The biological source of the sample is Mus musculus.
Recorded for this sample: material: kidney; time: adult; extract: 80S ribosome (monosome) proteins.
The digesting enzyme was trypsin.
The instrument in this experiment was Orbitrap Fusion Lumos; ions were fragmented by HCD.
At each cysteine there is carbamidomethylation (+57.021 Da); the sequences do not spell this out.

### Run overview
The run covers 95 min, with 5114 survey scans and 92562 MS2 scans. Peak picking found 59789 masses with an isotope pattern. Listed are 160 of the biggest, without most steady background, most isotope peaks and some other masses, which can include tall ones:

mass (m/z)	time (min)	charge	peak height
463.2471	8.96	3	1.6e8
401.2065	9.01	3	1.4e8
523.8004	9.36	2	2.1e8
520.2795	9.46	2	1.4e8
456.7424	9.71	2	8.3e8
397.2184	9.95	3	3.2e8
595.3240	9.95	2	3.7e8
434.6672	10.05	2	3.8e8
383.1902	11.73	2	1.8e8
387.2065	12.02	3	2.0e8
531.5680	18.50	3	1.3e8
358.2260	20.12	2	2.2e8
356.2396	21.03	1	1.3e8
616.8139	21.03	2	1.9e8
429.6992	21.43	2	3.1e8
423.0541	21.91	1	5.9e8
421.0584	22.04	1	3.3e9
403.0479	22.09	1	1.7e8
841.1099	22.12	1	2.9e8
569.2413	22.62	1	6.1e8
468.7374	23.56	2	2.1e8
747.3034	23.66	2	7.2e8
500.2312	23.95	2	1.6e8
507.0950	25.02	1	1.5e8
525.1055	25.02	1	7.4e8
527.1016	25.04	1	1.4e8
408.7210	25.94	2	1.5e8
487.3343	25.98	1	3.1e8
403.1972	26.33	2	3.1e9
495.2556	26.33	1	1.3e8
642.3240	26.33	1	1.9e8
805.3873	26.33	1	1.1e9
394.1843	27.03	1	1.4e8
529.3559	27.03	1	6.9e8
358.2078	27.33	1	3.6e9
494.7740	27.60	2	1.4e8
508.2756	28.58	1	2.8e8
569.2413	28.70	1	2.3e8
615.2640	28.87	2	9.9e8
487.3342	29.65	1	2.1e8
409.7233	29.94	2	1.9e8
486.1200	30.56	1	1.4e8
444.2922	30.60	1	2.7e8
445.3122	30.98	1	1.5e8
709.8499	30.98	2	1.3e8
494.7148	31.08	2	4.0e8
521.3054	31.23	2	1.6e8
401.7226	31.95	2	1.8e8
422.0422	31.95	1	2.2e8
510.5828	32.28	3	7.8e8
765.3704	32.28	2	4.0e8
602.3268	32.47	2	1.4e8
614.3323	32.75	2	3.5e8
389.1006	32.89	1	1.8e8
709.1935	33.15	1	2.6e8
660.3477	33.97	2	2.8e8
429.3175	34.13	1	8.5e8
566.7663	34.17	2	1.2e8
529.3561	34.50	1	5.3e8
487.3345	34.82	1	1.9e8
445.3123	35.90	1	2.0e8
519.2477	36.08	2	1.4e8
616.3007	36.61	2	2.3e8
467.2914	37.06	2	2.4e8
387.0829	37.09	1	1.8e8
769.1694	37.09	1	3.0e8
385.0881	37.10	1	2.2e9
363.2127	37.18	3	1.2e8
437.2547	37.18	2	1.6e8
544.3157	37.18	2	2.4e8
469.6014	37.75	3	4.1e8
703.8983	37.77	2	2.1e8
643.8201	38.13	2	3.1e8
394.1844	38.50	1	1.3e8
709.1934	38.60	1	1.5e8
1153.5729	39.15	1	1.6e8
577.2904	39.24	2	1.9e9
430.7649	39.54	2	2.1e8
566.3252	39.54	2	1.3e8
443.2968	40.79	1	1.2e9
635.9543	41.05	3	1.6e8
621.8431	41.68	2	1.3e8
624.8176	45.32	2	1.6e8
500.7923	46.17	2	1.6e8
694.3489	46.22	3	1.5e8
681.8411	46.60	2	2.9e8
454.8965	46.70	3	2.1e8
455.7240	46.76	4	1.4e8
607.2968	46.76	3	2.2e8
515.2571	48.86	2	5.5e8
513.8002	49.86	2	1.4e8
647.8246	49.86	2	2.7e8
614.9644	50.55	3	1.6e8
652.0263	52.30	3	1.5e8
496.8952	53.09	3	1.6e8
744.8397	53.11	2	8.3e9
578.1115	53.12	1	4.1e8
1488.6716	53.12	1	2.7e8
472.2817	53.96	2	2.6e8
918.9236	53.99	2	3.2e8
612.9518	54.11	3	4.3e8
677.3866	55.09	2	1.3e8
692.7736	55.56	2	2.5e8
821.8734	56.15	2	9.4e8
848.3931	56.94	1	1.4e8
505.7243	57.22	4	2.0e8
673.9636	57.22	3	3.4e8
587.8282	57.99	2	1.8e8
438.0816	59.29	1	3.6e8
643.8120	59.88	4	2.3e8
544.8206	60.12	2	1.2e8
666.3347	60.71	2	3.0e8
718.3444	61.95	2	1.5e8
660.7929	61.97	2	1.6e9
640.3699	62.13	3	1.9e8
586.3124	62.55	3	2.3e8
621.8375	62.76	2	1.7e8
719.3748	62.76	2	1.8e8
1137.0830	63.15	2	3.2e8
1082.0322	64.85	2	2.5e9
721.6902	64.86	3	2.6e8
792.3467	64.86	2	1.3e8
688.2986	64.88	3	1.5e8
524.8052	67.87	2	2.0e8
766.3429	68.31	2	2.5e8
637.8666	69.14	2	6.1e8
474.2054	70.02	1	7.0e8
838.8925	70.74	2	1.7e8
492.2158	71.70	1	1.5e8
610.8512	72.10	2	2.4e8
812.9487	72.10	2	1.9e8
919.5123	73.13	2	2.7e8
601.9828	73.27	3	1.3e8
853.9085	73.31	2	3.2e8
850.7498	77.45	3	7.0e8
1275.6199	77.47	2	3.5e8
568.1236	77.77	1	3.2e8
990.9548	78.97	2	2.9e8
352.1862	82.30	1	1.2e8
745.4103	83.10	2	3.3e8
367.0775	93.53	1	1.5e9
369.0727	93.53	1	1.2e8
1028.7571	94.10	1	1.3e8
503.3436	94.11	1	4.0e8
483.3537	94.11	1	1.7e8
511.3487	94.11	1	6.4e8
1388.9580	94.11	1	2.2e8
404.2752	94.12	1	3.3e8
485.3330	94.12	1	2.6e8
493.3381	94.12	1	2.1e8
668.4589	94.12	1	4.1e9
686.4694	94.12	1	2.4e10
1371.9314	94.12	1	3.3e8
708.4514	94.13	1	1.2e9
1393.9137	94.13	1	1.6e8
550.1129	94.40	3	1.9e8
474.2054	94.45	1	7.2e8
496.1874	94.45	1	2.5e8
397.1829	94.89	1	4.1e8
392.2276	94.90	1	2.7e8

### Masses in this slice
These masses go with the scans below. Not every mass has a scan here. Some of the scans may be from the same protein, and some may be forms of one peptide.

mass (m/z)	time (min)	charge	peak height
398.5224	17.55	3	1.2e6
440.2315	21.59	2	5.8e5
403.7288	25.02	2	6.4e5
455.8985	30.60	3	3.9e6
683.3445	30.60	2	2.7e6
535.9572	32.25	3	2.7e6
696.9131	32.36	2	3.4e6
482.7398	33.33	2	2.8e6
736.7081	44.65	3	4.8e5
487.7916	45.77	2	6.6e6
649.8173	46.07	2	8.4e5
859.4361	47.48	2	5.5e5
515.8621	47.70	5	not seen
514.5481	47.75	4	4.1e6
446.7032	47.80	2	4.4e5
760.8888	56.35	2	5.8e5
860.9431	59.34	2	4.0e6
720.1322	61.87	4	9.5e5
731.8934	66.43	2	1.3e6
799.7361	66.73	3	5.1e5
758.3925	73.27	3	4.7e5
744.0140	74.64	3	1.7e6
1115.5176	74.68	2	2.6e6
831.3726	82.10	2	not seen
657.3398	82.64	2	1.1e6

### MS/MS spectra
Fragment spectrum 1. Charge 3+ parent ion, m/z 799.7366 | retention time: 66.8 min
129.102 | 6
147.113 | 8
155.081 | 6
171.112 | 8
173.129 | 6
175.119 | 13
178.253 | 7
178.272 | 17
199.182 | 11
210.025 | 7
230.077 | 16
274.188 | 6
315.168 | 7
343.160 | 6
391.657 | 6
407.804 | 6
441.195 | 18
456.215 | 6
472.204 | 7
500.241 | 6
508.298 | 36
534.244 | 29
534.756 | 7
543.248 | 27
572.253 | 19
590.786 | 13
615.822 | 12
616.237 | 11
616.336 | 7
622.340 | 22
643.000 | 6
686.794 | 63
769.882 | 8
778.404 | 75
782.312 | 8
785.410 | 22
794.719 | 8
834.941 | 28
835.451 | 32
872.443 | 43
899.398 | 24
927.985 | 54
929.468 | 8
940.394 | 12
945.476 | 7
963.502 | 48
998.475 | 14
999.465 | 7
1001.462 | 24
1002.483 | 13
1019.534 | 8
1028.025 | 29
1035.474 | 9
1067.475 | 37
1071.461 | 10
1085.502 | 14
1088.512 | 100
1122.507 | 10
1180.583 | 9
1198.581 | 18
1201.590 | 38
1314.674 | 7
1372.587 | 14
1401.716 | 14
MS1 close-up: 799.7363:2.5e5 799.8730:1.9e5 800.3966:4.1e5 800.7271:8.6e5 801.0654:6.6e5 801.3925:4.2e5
Candidates, best first: {"DGGLEAWLPLDKQGRPESCLR": "90%"}
From: Solute carrier family 22 member 6 (Slc22a6, Q8VC69)
Identified fragments: 175.119 y1 | 615.822 y10²⁺ | 778.404 y13²⁺ | 834.941 y14²⁺ | 927.985 y15²⁺ | 963.502 y16²⁺ | 1028.025 y17²⁺ | 230.077 b3 | 343.160 b4 | 472.204 b5 | 315.168 a4

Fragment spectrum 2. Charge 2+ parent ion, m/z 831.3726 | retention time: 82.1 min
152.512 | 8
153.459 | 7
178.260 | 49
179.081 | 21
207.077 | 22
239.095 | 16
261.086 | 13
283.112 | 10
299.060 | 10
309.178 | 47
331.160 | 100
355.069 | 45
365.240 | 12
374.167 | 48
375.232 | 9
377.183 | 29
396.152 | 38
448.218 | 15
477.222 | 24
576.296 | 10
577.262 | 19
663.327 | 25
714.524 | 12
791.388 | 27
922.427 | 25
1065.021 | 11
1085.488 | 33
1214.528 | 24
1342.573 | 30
Candidates, best first: {"[+43.0058]-YLGAEYMQSVGNMR": "90%"}
From: Serotransferrin (Tf, Q921I1)
Identified fragments: 477.222 y4 | 576.296 y5 | 663.327 y6 | 791.388 y7 | 922.427 y8 | 1085.488 y9 | 1214.528 y10 | 1342.573 y12 | 207.077 b1 | 377.183 b3 | 448.218 b4 | 577.262 b5 | 179.081 a1

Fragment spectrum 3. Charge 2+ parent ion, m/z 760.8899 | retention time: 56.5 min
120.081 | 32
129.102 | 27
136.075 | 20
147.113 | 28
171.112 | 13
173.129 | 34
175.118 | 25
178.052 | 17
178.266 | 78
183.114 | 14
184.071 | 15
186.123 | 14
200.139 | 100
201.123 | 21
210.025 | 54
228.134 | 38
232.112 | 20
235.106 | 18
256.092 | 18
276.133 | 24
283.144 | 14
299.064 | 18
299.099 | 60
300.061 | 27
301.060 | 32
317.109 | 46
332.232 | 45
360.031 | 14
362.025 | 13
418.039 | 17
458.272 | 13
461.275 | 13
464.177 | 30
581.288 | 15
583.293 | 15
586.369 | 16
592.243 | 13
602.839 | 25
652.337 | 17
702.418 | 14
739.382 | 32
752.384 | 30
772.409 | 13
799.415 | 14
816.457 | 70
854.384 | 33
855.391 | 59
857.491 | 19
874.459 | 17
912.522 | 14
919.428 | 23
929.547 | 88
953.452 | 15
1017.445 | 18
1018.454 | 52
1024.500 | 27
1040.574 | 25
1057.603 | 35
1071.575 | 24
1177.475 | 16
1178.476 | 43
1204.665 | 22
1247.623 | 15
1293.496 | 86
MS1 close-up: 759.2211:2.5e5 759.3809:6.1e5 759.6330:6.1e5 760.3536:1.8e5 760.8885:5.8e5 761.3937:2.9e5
Candidates, best first: {"[+43.0058]-GTDFQLNQLEGKK": "85%"}
From: Serotransferrin (Tf, Q921I1)
Identified fragments: 147.113 y1 | 332.232 y3 | 461.275 y4 | 702.418 y6 | 816.457 y7 | 929.547 y8 | 1057.603 y9 | 1204.665 y10 | 602.839 y10²⁺ | 317.109 b3 | 464.177 b4 | 592.243 b5 | 129.102 y1-H2O | 912.522 y8-NH3 | 1040.574 y9-NH3 | 184.071 b2-H2O | 299.099 b3-H2O | 752.384 prec-NH3²⁺ | 120.081 F immonium

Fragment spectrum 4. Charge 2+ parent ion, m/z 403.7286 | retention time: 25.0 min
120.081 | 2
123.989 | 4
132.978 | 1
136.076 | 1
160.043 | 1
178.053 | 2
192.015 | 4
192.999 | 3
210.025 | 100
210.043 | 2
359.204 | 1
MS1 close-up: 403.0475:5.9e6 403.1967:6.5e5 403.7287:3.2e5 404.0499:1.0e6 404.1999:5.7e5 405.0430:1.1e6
Candidates, best first: {"VGVVGYGR": "60%"}
From: Aspartate dehydrogenase domain-containing protein (Aspdh, Q9DCQ2), if the peptide is right
Identified fragments: 136.076 Y immonium

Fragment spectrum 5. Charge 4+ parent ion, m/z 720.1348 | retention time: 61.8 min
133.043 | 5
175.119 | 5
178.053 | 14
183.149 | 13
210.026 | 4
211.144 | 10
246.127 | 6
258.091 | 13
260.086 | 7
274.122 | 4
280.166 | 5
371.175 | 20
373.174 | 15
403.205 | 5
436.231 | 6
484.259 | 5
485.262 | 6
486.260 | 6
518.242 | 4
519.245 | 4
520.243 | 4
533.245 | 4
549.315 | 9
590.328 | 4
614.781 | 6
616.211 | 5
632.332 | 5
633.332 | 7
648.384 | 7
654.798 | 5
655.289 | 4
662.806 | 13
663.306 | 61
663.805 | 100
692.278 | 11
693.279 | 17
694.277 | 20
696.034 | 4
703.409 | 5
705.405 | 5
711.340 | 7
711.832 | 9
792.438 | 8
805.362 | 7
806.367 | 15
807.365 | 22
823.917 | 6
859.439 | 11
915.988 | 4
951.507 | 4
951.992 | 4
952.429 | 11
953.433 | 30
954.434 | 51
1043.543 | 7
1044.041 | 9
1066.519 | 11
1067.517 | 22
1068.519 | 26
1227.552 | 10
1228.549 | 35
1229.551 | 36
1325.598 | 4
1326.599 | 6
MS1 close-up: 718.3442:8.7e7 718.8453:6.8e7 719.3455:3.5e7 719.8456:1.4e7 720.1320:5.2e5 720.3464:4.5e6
Candidates, best first: {"HANLLVGSPSALADQTTEQQLLEASKR": "90%"}
From: Aspartate dehydrogenase domain-containing protein (Aspdh, Q9DCQ2)
Identified fragments: 175.119 y1 | 590.328 y5 | 703.409 y6 | 823.917 y14²⁺ | 859.439 y15²⁺ | 915.988 y16²⁺ | 951.507 y17²⁺ | 1043.543 y19²⁺ | 696.034 y19³⁺ | 436.231 b4 | 549.315 b5 | 648.384 b6 | 705.405 b7 | 792.438 b8 | 1044.041 y19²⁺+i

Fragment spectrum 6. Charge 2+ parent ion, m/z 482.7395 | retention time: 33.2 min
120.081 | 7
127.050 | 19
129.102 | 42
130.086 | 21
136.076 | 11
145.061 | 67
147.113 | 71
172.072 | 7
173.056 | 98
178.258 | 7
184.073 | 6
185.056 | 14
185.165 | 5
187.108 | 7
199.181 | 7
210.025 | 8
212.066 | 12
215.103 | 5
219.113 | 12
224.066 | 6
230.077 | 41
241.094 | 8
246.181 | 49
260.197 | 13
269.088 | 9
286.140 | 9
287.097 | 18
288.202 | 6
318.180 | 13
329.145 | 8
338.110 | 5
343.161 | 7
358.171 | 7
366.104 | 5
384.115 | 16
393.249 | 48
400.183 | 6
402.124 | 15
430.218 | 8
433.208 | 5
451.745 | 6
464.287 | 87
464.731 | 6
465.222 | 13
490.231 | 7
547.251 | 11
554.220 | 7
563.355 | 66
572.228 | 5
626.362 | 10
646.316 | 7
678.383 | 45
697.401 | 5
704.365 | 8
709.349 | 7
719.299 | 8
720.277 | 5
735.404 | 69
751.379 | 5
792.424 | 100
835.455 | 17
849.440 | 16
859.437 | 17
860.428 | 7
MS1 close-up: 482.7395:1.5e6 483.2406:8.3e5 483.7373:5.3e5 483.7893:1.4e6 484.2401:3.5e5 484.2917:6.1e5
Candidates, best first: {"DGGGDVAFVK": "99%"}
From: Serotransferrin (Tf, Q921I1)
Identified fragments: 147.113 y1 | 246.181 y2 | 393.249 y3 | 464.287 y4 | 563.355 y5 | 678.383 y6 | 735.404 y7 | 792.424 y8 | 849.440 y9 | 173.056 b2 | 230.077 b3 | 287.097 b4 | 402.124 b5 | 572.228 b7 | 719.299 b8 | 129.102 y1-H2O | 130.086 y1-NH3 | 212.066 b3-H2O | 269.088 b4-H2O | 384.115 b5-H2O | 554.220 b7-H2O | 145.061 a2 | 172.072 internal GGG | 187.108 internal DV-CO | 215.103 internal DV | 219.113 internal AF | 286.140 internal DVA | 318.180 internal VAF | 329.145 internal GGDV | 343.161 internal GDVA | 433.208 internal DVAF | 120.081 F immonium

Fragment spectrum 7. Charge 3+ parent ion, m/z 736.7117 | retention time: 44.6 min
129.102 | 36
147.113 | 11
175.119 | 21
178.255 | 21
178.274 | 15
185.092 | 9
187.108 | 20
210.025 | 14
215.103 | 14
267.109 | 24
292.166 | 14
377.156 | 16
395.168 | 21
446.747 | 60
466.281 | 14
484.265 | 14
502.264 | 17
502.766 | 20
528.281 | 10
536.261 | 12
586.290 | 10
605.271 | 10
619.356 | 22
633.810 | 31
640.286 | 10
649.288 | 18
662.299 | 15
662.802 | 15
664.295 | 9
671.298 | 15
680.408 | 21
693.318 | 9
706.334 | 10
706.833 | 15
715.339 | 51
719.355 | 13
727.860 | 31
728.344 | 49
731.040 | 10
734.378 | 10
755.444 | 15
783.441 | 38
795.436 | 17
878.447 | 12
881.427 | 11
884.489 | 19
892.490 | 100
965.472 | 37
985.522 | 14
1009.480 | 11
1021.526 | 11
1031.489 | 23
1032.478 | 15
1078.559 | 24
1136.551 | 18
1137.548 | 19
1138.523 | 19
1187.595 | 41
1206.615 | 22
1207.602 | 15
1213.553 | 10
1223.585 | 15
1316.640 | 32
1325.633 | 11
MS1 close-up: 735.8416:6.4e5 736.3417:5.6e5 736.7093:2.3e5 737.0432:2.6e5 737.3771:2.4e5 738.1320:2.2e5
Candidates, best first: {"DVTRPTITTSDEPDTLYKR": "99%"}
From: Small ribosomal subunit protein uS10m (Mrps10, Q80ZK0)
Identified fragments: 175.119 y1 | 466.281 y3 | 680.408 y5 | 795.436 y6 | 892.490 y7 | 446.747 y7²⁺ | 1021.526 y8 | 1136.551 y9 | 1223.585 y10 | 215.103 b2 | 783.441 b7 | 884.489 b8 | 985.522 b9 | 1187.595 b11 | 1316.640 b12 | 502.264 y8-H2O²⁺ | 484.265 b9-H2O²⁺ | 528.281 b10-NH3²⁺ | 187.108 a2 | 755.444 a7 | 731.040 prec-NH3³⁺ | 502.766 y8-H2O²⁺+i | 1137.548 y9+i

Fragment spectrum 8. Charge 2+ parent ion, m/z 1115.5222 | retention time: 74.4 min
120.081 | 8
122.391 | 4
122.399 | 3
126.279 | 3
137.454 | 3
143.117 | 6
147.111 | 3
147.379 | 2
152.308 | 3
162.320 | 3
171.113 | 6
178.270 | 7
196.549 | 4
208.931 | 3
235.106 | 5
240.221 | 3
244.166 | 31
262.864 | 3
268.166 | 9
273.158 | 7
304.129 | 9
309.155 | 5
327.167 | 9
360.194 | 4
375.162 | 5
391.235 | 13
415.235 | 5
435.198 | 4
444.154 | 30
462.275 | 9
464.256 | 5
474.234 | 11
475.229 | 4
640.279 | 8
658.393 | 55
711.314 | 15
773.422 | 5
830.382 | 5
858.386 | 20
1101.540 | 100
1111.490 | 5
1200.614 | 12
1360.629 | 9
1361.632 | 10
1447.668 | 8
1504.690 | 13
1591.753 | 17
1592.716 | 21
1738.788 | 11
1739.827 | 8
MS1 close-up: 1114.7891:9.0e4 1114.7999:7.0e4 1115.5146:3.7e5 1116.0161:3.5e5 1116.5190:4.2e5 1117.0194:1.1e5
Candidates, best first: {"AVSSFFSGSCVPCADPVAFPK": "99%"}
From: Serotransferrin (Tf, Q921I1)
Identified fragments: 147.111 y1 | 244.166 y2 | 391.235 y3 | 462.275 y4 | 658.393 y6 | 773.422 y7 | 1101.540 y10 | 1200.614 y11 | 1360.629 y12 | 1447.668 y13 | 1504.690 y14 | 1738.788 y16 | 171.113 b2 | 327.167 b4-H2O | 474.234 b5-H2O | 1111.490 b11-H2O | 143.117 a2 | 235.106 internal SF | 268.166 internal PVA | 415.235 internal PVAF | 444.154 internal PCAD | 640.279 internal PCADPV | 120.081 F immonium | 1361.632 y12+i

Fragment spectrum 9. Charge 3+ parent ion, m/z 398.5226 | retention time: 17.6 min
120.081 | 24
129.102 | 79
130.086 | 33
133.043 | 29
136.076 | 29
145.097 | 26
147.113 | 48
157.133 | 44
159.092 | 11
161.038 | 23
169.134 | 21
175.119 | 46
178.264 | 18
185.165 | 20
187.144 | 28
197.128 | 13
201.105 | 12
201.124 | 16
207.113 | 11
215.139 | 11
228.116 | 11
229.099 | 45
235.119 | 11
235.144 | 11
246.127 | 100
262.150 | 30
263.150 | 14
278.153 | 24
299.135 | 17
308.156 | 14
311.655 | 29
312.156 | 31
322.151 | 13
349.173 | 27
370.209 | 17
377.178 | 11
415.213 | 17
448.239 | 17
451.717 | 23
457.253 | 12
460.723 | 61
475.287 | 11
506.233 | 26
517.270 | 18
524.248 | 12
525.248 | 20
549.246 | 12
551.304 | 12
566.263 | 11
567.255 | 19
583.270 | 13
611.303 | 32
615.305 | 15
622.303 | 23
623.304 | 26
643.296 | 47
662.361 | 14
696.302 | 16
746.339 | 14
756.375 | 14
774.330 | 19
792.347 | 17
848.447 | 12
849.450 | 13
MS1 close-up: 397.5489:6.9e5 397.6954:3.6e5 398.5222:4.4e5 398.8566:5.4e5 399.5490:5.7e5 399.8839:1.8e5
Candidates, best first: {"CISFRDHMK": "99%"}
From: Serotransferrin (Tf, Q921I1)
Identified fragments: 147.113 y1 | 278.153 y2 | 415.213 y3 | 460.723 y7²⁺ | 517.270 y8²⁺ | 129.102 y1-H2O | 130.086 y1-NH3 | 451.717 y7-H2O²⁺ | 133.043 a1 | 246.127 a2 | 506.233 internal SFRD | 120.081 F immonium

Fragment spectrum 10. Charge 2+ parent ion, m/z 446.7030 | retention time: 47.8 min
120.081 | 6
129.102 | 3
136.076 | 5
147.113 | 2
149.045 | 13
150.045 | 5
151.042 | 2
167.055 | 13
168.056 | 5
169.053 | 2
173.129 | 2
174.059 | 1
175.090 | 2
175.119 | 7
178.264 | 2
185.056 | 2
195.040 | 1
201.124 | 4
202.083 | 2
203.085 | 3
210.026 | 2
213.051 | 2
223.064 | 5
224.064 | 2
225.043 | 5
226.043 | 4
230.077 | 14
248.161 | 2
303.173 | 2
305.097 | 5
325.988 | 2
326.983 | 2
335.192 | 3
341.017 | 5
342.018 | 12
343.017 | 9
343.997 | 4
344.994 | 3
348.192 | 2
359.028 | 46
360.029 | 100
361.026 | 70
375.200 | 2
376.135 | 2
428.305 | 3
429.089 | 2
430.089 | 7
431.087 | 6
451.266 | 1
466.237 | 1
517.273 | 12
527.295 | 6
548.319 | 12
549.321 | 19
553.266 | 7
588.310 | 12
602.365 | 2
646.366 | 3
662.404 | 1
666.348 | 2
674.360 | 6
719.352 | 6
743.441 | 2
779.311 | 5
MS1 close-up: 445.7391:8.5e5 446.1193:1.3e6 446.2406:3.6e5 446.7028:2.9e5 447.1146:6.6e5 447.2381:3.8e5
Candidates, best first: {"[+42.0106]-MMAAAAER": "90%"}
From: Methyltransferase-like 26 (Mettl26, Q9DCS2)
Identified fragments: 175.119 y1 | 375.200 y3 | 517.273 y5 | 588.310 y6 | 719.352 y7 | 174.059 b1 | 305.097 b2 | 376.135 b3
Probably co-isolated: ERIQFLSMSTK, charge 3, m/z 447.24; its peaks: 147.113 y1 | 248.161 y2 | 335.192 y3 | 466.237 y4 | 527.295 b4 | 553.266 y5 | 666.348 y6 | 674.360 b5

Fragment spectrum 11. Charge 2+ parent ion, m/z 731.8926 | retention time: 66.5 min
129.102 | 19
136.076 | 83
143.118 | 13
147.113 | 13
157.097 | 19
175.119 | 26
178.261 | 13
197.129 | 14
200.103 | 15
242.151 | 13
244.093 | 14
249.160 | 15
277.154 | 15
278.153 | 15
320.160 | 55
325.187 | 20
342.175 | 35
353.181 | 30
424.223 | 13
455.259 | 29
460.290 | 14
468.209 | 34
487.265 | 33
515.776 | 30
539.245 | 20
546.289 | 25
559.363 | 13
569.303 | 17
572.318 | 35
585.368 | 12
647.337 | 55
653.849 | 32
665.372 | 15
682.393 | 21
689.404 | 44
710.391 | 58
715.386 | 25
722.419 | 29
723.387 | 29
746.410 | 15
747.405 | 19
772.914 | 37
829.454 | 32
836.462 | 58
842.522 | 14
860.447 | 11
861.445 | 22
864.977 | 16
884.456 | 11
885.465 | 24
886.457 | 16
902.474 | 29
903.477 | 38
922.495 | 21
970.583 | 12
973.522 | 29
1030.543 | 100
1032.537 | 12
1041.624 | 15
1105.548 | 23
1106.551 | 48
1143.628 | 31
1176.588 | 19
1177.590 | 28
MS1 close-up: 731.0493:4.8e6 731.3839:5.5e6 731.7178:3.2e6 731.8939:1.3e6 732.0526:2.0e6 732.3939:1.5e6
Candidates, best first: {"[+43.0058]-LYLGHNYVTAIR": "85%"}
From: Serotransferrin (Tf, Q921I1)
Identified fragments: 175.119 y1 | 460.290 y4 | 722.419 y6 | 836.462 y7 | 973.522 y8 | 487.265 y8²⁺ | 1030.543 y9 | 515.776 y9²⁺ | 1143.628 y10 | 572.318 y10²⁺ | 653.849 y11²⁺ | 157.097 b1 | 320.160 b2 | 129.102 a1 | 723.387 prec-NH3²⁺ | 136.076 Y immonium

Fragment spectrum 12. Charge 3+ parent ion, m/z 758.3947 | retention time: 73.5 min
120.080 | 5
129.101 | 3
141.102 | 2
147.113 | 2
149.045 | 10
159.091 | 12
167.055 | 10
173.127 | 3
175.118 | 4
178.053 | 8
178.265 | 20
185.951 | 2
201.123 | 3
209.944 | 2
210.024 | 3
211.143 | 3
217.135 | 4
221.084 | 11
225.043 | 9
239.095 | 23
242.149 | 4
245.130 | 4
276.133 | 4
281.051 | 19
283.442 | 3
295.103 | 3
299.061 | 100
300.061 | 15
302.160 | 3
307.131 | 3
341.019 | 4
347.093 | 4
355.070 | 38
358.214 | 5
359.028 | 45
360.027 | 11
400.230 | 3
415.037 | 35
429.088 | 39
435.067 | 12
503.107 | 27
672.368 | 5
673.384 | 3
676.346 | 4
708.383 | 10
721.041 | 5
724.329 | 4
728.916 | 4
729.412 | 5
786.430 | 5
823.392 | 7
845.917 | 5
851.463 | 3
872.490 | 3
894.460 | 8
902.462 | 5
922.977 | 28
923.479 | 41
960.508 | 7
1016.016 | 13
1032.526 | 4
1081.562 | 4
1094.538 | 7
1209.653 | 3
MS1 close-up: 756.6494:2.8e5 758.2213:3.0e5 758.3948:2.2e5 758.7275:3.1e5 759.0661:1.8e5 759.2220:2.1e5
Candidates, best first: {"GALWGSEDISRLDAAGGLQSLR selected as M+1": "90%"}
From: Aspartate dehydrogenase domain-containing protein (Aspdh, Q9DCQ2)
Identified fragments: 175.118 y1 | 872.490 y9 | 672.368 y13²⁺ | 728.916 y14²⁺ | 786.430 y15²⁺ | 894.460 y17²⁺ | 922.977 y18²⁺ | 1016.016 y19²⁺ | 242.149 b3 | 358.214 y3-NH3 | 159.091 W immonium | 729.412 y14²⁺+i | 923.479 y18²⁺+i

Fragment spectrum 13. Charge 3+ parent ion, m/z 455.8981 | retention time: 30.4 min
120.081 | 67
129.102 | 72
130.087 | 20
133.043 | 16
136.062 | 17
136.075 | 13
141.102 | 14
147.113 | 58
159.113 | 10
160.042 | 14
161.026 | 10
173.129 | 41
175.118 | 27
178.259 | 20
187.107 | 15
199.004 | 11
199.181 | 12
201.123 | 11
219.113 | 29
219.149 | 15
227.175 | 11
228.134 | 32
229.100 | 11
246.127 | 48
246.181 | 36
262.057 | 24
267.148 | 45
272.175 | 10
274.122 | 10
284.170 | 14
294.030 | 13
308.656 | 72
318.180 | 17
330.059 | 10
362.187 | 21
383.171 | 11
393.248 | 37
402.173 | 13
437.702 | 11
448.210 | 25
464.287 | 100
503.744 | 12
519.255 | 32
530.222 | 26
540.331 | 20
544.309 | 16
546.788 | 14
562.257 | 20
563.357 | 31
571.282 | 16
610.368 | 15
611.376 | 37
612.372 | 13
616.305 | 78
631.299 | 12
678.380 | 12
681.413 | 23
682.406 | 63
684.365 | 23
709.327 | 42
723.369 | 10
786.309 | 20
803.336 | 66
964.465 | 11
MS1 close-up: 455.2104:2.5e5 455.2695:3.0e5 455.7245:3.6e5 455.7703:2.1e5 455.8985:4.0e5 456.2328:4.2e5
Relative to scan 6, this peptide measures about 401.21 Da heavier. Recurring here: scan 6's y1, y2, y3, y4, y5 and y6. Shifted by that mass: scan 6's b5 to 803.336 (b8 here).
Candidates, best first: {"CLKDGGGDVAFVK": "99%"}
From: Serotransferrin (Tf, Q921I1)
Identified fragments: 147.113 y1 | 246.181 y2 | 393.248 y3 | 464.287 y4 | 563.357 y5 | 678.380 y6 | 964.465 y10 | 546.788 y11²⁺ | 274.122 b2 | 803.336 b8 | 402.173 b8²⁺ | 129.102 y1-H2O | 130.087 y1-NH3 | 786.309 b8-NH3 | 133.043 a1 | 246.127 a2 | 318.180 internal VAF | 120.081 F immonium

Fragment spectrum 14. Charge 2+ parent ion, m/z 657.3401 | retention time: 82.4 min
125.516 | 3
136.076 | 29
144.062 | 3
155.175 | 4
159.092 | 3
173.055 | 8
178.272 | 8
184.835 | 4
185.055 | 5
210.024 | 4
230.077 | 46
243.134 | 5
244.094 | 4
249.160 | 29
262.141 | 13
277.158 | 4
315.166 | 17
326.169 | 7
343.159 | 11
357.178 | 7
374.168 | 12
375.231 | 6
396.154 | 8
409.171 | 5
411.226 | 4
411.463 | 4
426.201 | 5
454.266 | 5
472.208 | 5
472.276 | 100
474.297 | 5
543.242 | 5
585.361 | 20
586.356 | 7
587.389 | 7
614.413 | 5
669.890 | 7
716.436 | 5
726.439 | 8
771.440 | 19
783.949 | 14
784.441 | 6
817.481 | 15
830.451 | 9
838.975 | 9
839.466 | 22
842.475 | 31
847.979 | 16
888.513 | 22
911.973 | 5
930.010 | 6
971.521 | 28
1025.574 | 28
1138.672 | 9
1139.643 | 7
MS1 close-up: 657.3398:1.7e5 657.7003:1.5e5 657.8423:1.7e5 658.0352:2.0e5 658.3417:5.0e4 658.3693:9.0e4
Relative to scan 1, the neutral mass is about 1083.52 Da lighter. Recurring here: scan 1's b3, b4 and b5.
Candidates, best first: {"DGGLEAWLPLDK": "99%"}
From: Solute carrier family 22 member 6 (Slc22a6, Q8VC69)
Identified fragments: 262.141 y2 | 472.276 y4 | 585.361 y5 | 771.440 y6 | 842.475 y7 | 971.521 y8 | 173.055 b2 | 230.077 b3 | 343.159 b4 | 472.208 b5 | 543.242 b6 | 454.266 y4-H2O | 315.166 a4 | 243.134 internal LE | 326.169 internal PLD | 357.178 internal GGLE | 159.092 W immonium

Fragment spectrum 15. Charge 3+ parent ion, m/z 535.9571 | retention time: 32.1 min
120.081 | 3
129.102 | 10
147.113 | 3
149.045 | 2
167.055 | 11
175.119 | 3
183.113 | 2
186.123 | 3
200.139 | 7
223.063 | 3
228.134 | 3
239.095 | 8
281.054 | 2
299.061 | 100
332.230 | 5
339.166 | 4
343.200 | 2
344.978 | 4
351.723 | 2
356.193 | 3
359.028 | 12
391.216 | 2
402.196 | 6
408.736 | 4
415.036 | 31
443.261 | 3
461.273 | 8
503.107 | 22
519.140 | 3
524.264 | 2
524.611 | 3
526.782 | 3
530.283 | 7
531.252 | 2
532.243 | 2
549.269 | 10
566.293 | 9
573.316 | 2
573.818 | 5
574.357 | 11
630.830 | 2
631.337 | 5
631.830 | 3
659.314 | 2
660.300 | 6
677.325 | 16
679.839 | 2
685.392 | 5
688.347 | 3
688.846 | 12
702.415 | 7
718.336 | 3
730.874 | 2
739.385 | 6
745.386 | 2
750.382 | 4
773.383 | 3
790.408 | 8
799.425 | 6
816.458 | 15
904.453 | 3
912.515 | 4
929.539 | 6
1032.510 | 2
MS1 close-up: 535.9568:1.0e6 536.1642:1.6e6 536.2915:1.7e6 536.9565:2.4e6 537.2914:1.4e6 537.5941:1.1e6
Compared with scan 3, this peptide measures about 85.08 Da heavier. Recurring here: that scan's y1, y3, y4, y6, y7 and y8. Moved by the same mass: that scan's b3 to 402.196 (b4 here), b4 to 549.269 (b5 here), b5 to 677.325 (b6 here).
Candidates, best first: {"KGTDFQLNQLEGKK": "99%"}
From: Serotransferrin (Tf, Q921I1)
Identified fragments: 147.113 y1 | 332.230 y3 | 461.273 y4 | 574.357 y5 | 702.415 y6 | 816.458 y7 | 408.736 y7²⁺ | 929.539 y8 | 739.385 y13²⁺ | 186.123 b2 | 402.196 b4 | 549.269 b5 | 677.325 b6 | 339.166 b6²⁺ | 790.408 b7 | 904.453 b8 | 1032.510 b9 | 129.102 y1-H2O | 443.261 y4-H2O | 685.392 y6-NH3 | 343.200 y6-NH3²⁺ | 799.425 y7-NH3 | 912.515 y8-NH3 | 730.874 y13-NH3²⁺ | 531.252 b5-H2O | 532.243 b5-NH3 | 659.314 b6-H2O | 660.300 b6-NH3 | 773.383 b7-NH3 | 530.283 prec-NH3³⁺ | 356.193 internal QLN | 120.081 F immonium

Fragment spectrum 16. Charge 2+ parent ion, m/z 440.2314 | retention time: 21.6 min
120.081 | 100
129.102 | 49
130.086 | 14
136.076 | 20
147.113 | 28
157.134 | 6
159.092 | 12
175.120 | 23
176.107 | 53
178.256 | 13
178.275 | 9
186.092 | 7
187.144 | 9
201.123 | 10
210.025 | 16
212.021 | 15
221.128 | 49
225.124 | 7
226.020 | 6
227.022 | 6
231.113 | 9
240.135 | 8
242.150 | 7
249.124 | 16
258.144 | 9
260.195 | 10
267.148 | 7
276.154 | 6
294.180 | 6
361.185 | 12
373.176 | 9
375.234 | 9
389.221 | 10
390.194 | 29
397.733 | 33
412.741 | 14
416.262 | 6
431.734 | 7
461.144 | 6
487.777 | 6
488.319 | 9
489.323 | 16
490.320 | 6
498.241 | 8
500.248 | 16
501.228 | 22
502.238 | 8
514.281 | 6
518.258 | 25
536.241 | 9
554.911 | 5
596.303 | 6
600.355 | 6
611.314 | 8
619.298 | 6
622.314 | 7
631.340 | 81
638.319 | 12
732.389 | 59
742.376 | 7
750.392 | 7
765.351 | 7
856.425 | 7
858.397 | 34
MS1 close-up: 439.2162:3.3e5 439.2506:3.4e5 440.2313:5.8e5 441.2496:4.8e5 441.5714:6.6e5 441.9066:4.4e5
Candidates, best first: {"FTLQNEK": "99%"}
From: Phospholipid scramblase 1 (Plscr1, Q9JJ00)
Identified fragments: 147.113 y1 | 276.154 y2 | 390.194 y3 | 518.258 y4 | 631.340 y5 | 732.389 y6 | 249.124 b2 | 129.102 y1-H2O | 130.086 y1-NH3 | 258.144 y2-H2O | 373.176 y3-NH3 | 500.248 y4-H2O | 501.228 y4-NH3 | 231.113 b2-H2O | 221.128 a2 | 242.150 internal LQ | 120.081 F immonium

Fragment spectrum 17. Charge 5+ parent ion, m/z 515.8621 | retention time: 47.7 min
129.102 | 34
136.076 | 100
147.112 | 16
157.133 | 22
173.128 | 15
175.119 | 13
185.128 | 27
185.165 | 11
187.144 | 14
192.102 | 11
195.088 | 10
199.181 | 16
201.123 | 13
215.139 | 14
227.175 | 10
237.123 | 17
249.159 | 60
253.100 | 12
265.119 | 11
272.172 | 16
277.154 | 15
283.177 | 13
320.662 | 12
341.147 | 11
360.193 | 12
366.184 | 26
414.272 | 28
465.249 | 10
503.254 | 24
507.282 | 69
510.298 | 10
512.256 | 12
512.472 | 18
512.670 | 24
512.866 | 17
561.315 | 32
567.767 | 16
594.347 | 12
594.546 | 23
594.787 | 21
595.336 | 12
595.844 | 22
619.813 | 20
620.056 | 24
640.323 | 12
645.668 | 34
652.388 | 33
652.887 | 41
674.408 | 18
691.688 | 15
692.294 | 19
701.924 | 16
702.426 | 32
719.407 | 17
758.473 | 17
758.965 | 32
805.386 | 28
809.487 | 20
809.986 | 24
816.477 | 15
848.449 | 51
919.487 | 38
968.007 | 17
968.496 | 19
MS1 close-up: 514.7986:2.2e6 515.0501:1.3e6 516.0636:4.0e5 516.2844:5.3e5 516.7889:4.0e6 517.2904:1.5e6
Candidates, best first: {"VTMATHPDGFRLEGPLAAAHSSGPR": "90%"}
From: Aspartate dehydrogenase domain-containing protein (Aspdh, Q9DCQ2)
Identified fragments: 175.119 y1 | 272.172 y2 | 503.254 y5 | 640.323 y6 | 320.662 y6²⁺ | 968.007 y19²⁺ | 645.668 y19³⁺ | 201.123 b2 | 805.386 b15²⁺ | 968.496 b19²⁺ | 691.688 b20³⁺ | 173.128 a2 | 512.256 prec-H2O⁵⁺

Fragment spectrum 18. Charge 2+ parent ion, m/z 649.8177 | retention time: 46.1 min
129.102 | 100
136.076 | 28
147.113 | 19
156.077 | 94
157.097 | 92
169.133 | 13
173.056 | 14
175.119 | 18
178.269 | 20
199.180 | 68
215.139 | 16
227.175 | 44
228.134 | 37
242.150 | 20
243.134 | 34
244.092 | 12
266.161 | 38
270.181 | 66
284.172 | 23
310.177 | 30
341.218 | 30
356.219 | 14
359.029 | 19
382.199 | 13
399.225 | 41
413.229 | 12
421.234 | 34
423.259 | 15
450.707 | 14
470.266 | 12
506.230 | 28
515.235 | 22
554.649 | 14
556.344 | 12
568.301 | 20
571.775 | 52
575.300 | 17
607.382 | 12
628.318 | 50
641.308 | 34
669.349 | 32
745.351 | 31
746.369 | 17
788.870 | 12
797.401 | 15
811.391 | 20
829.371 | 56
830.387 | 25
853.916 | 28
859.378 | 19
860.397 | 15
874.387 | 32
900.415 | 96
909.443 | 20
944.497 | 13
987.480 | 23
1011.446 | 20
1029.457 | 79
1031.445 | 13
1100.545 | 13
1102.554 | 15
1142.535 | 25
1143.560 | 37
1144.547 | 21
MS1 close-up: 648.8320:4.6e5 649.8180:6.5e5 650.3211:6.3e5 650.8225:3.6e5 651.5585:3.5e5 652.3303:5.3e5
Candidates, best first: {"[+43.0058]-LLEACTFHKH": "85%"}
From: Serotransferrin (Tf, Q921I1)
Identified fragments: 156.077 y1 | 284.172 y2 | 421.234 y3 | 568.301 y4 | 669.349 y5 | 829.371 y6 | 900.415 y7 | 450.707 y7²⁺ | 1029.457 y8 | 515.235 y8²⁺ | 1142.535 y9 | 571.775 y9²⁺ | 157.097 b1 | 270.181 b2 | 399.225 b3 | 470.266 b4 | 1143.560 b9 | 266.161 y2-H2O | 1011.446 y8-H2O | 506.230 y8-H2O²⁺ | 860.397 b7-H2O | 129.102 a1 | 641.308 prec-NH3²⁺ | 215.139 internal LE-CO | 243.134 internal LE | 413.229 internal FHK

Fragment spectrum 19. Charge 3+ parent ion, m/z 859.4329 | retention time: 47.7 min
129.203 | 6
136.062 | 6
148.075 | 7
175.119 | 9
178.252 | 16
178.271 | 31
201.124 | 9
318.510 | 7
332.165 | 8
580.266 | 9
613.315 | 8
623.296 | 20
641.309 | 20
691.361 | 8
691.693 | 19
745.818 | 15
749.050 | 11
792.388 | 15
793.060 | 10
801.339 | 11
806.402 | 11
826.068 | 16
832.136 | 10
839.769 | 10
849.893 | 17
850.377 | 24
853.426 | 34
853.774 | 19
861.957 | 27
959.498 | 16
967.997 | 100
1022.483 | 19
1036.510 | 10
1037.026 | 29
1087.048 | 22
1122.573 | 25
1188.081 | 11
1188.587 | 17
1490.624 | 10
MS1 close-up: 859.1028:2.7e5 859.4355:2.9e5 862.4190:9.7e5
Candidates, best first: {"VTMATHPDGFRLEGPLAAAHSSGPR selected as M+1": "90%"}
From: Aspartate dehydrogenase domain-containing protein (Aspdh, Q9DCQ2)
Identified fragments: 175.119 y1 | 853.426 y9 | 861.957 y17²⁺ | 967.997 y19²⁺ | 1036.510 y20²⁺ | 1087.048 y21²⁺ | 1122.573 y22²⁺ | 1188.081 y23²⁺ | 201.124 b2 | 332.165 b3 | 641.309 b6 | 1037.026 b20²⁺ | 623.296 b6-H2O | 959.498 b19-H2O²⁺ | 613.315 a6 | 1188.587 y23²⁺+i

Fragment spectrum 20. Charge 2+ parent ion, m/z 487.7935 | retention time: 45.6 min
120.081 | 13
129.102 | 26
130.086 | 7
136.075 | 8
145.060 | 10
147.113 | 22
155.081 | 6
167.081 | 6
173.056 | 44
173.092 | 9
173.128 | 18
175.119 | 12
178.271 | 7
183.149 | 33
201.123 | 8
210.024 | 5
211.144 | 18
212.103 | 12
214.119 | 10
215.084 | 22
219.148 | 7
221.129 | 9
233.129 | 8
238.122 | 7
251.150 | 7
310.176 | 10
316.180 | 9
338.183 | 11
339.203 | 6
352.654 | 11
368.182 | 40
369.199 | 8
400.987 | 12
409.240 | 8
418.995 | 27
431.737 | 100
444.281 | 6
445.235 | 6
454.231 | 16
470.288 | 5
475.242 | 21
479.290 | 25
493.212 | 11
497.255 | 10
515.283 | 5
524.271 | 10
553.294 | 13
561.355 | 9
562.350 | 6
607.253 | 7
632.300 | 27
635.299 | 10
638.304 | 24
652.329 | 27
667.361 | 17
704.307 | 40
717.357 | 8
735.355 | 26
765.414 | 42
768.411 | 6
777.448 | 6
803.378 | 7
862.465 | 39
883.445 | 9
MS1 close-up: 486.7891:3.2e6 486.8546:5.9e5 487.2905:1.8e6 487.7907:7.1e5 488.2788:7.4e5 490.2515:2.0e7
Candidates, best first: not identified

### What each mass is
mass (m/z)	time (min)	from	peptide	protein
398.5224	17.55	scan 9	CISFRDHMK	Tf
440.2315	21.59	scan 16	FTLQNEK	Plscr1
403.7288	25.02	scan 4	VGVVGYGR (uncertain)	Aspdh, if the peptide is right
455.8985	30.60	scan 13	CLKDGGGDVAFVK	Tf
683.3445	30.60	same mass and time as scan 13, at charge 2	CLKDGGGDVAFVK	Tf
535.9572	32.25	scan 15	KGTDFQLNQLEGKK	Tf
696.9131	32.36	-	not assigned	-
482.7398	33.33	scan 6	DGGGDVAFVK	Tf
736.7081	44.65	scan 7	DVTRPTITTSDEPDTLYKR	Mrps10
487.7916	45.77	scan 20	not assigned	-
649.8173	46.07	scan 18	[+43.0058]-LLEACTFHKH	Tf
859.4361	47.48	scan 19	VTMATHPDGFRLEGPLAAAHSSGPR selected as M+1	Aspdh
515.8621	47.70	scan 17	VTMATHPDGFRLEGPLAAAHSSGPR	Aspdh
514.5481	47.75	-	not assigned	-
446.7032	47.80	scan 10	[+42.0106]-MMAAAAER	Mettl26
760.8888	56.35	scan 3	[+43.0058]-GTDFQLNQLEGKK	Tf
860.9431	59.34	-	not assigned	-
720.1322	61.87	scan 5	HANLLVGSPSALADQTTEQQLLEASKR	Aspdh
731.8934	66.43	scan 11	[+43.0058]-LYLGHNYVTAIR	Tf
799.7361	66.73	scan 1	DGGLEAWLPLDKQGRPESCLR	Slc22a6
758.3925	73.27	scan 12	GALWGSEDISRLDAAGGLQSLR selected as M+1	Aspdh
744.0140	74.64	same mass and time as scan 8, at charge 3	AVSSFFSGSCVPCADPVAFPK	Tf
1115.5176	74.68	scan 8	AVSSFFSGSCVPCADPVAFPK	Tf
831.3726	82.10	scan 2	[+43.0058]-YLGAEYMQSVGNMR	Tf
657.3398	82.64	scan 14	DGGLEAWLPLDK	Slc22a6

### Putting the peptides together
- Scans 1 and 14: 2 peptides of Solute carrier family 22 member 6 (Slc22a6, Q8VC69). These scans cover residues 60-80 of its 545 residues.
- Scans 2, 3, 6, 8, 9, 11, 13, 15 and 18: 9 peptides of Serotransferrin (Tf, Q921I1). These scans cover residues 38-46, 122-135, 168-188, 213-225, 332-343, 668-681 and 688-697 of its 697 residues.
- Scans 5, 12, 17 and 19: 3 peptides of Aspartate dehydrogenase domain-containing protein (Aspdh, Q9DCQ2). These scans cover residues 94-120 and 130-176 of its 287 residues. Scan 4 may belong here too.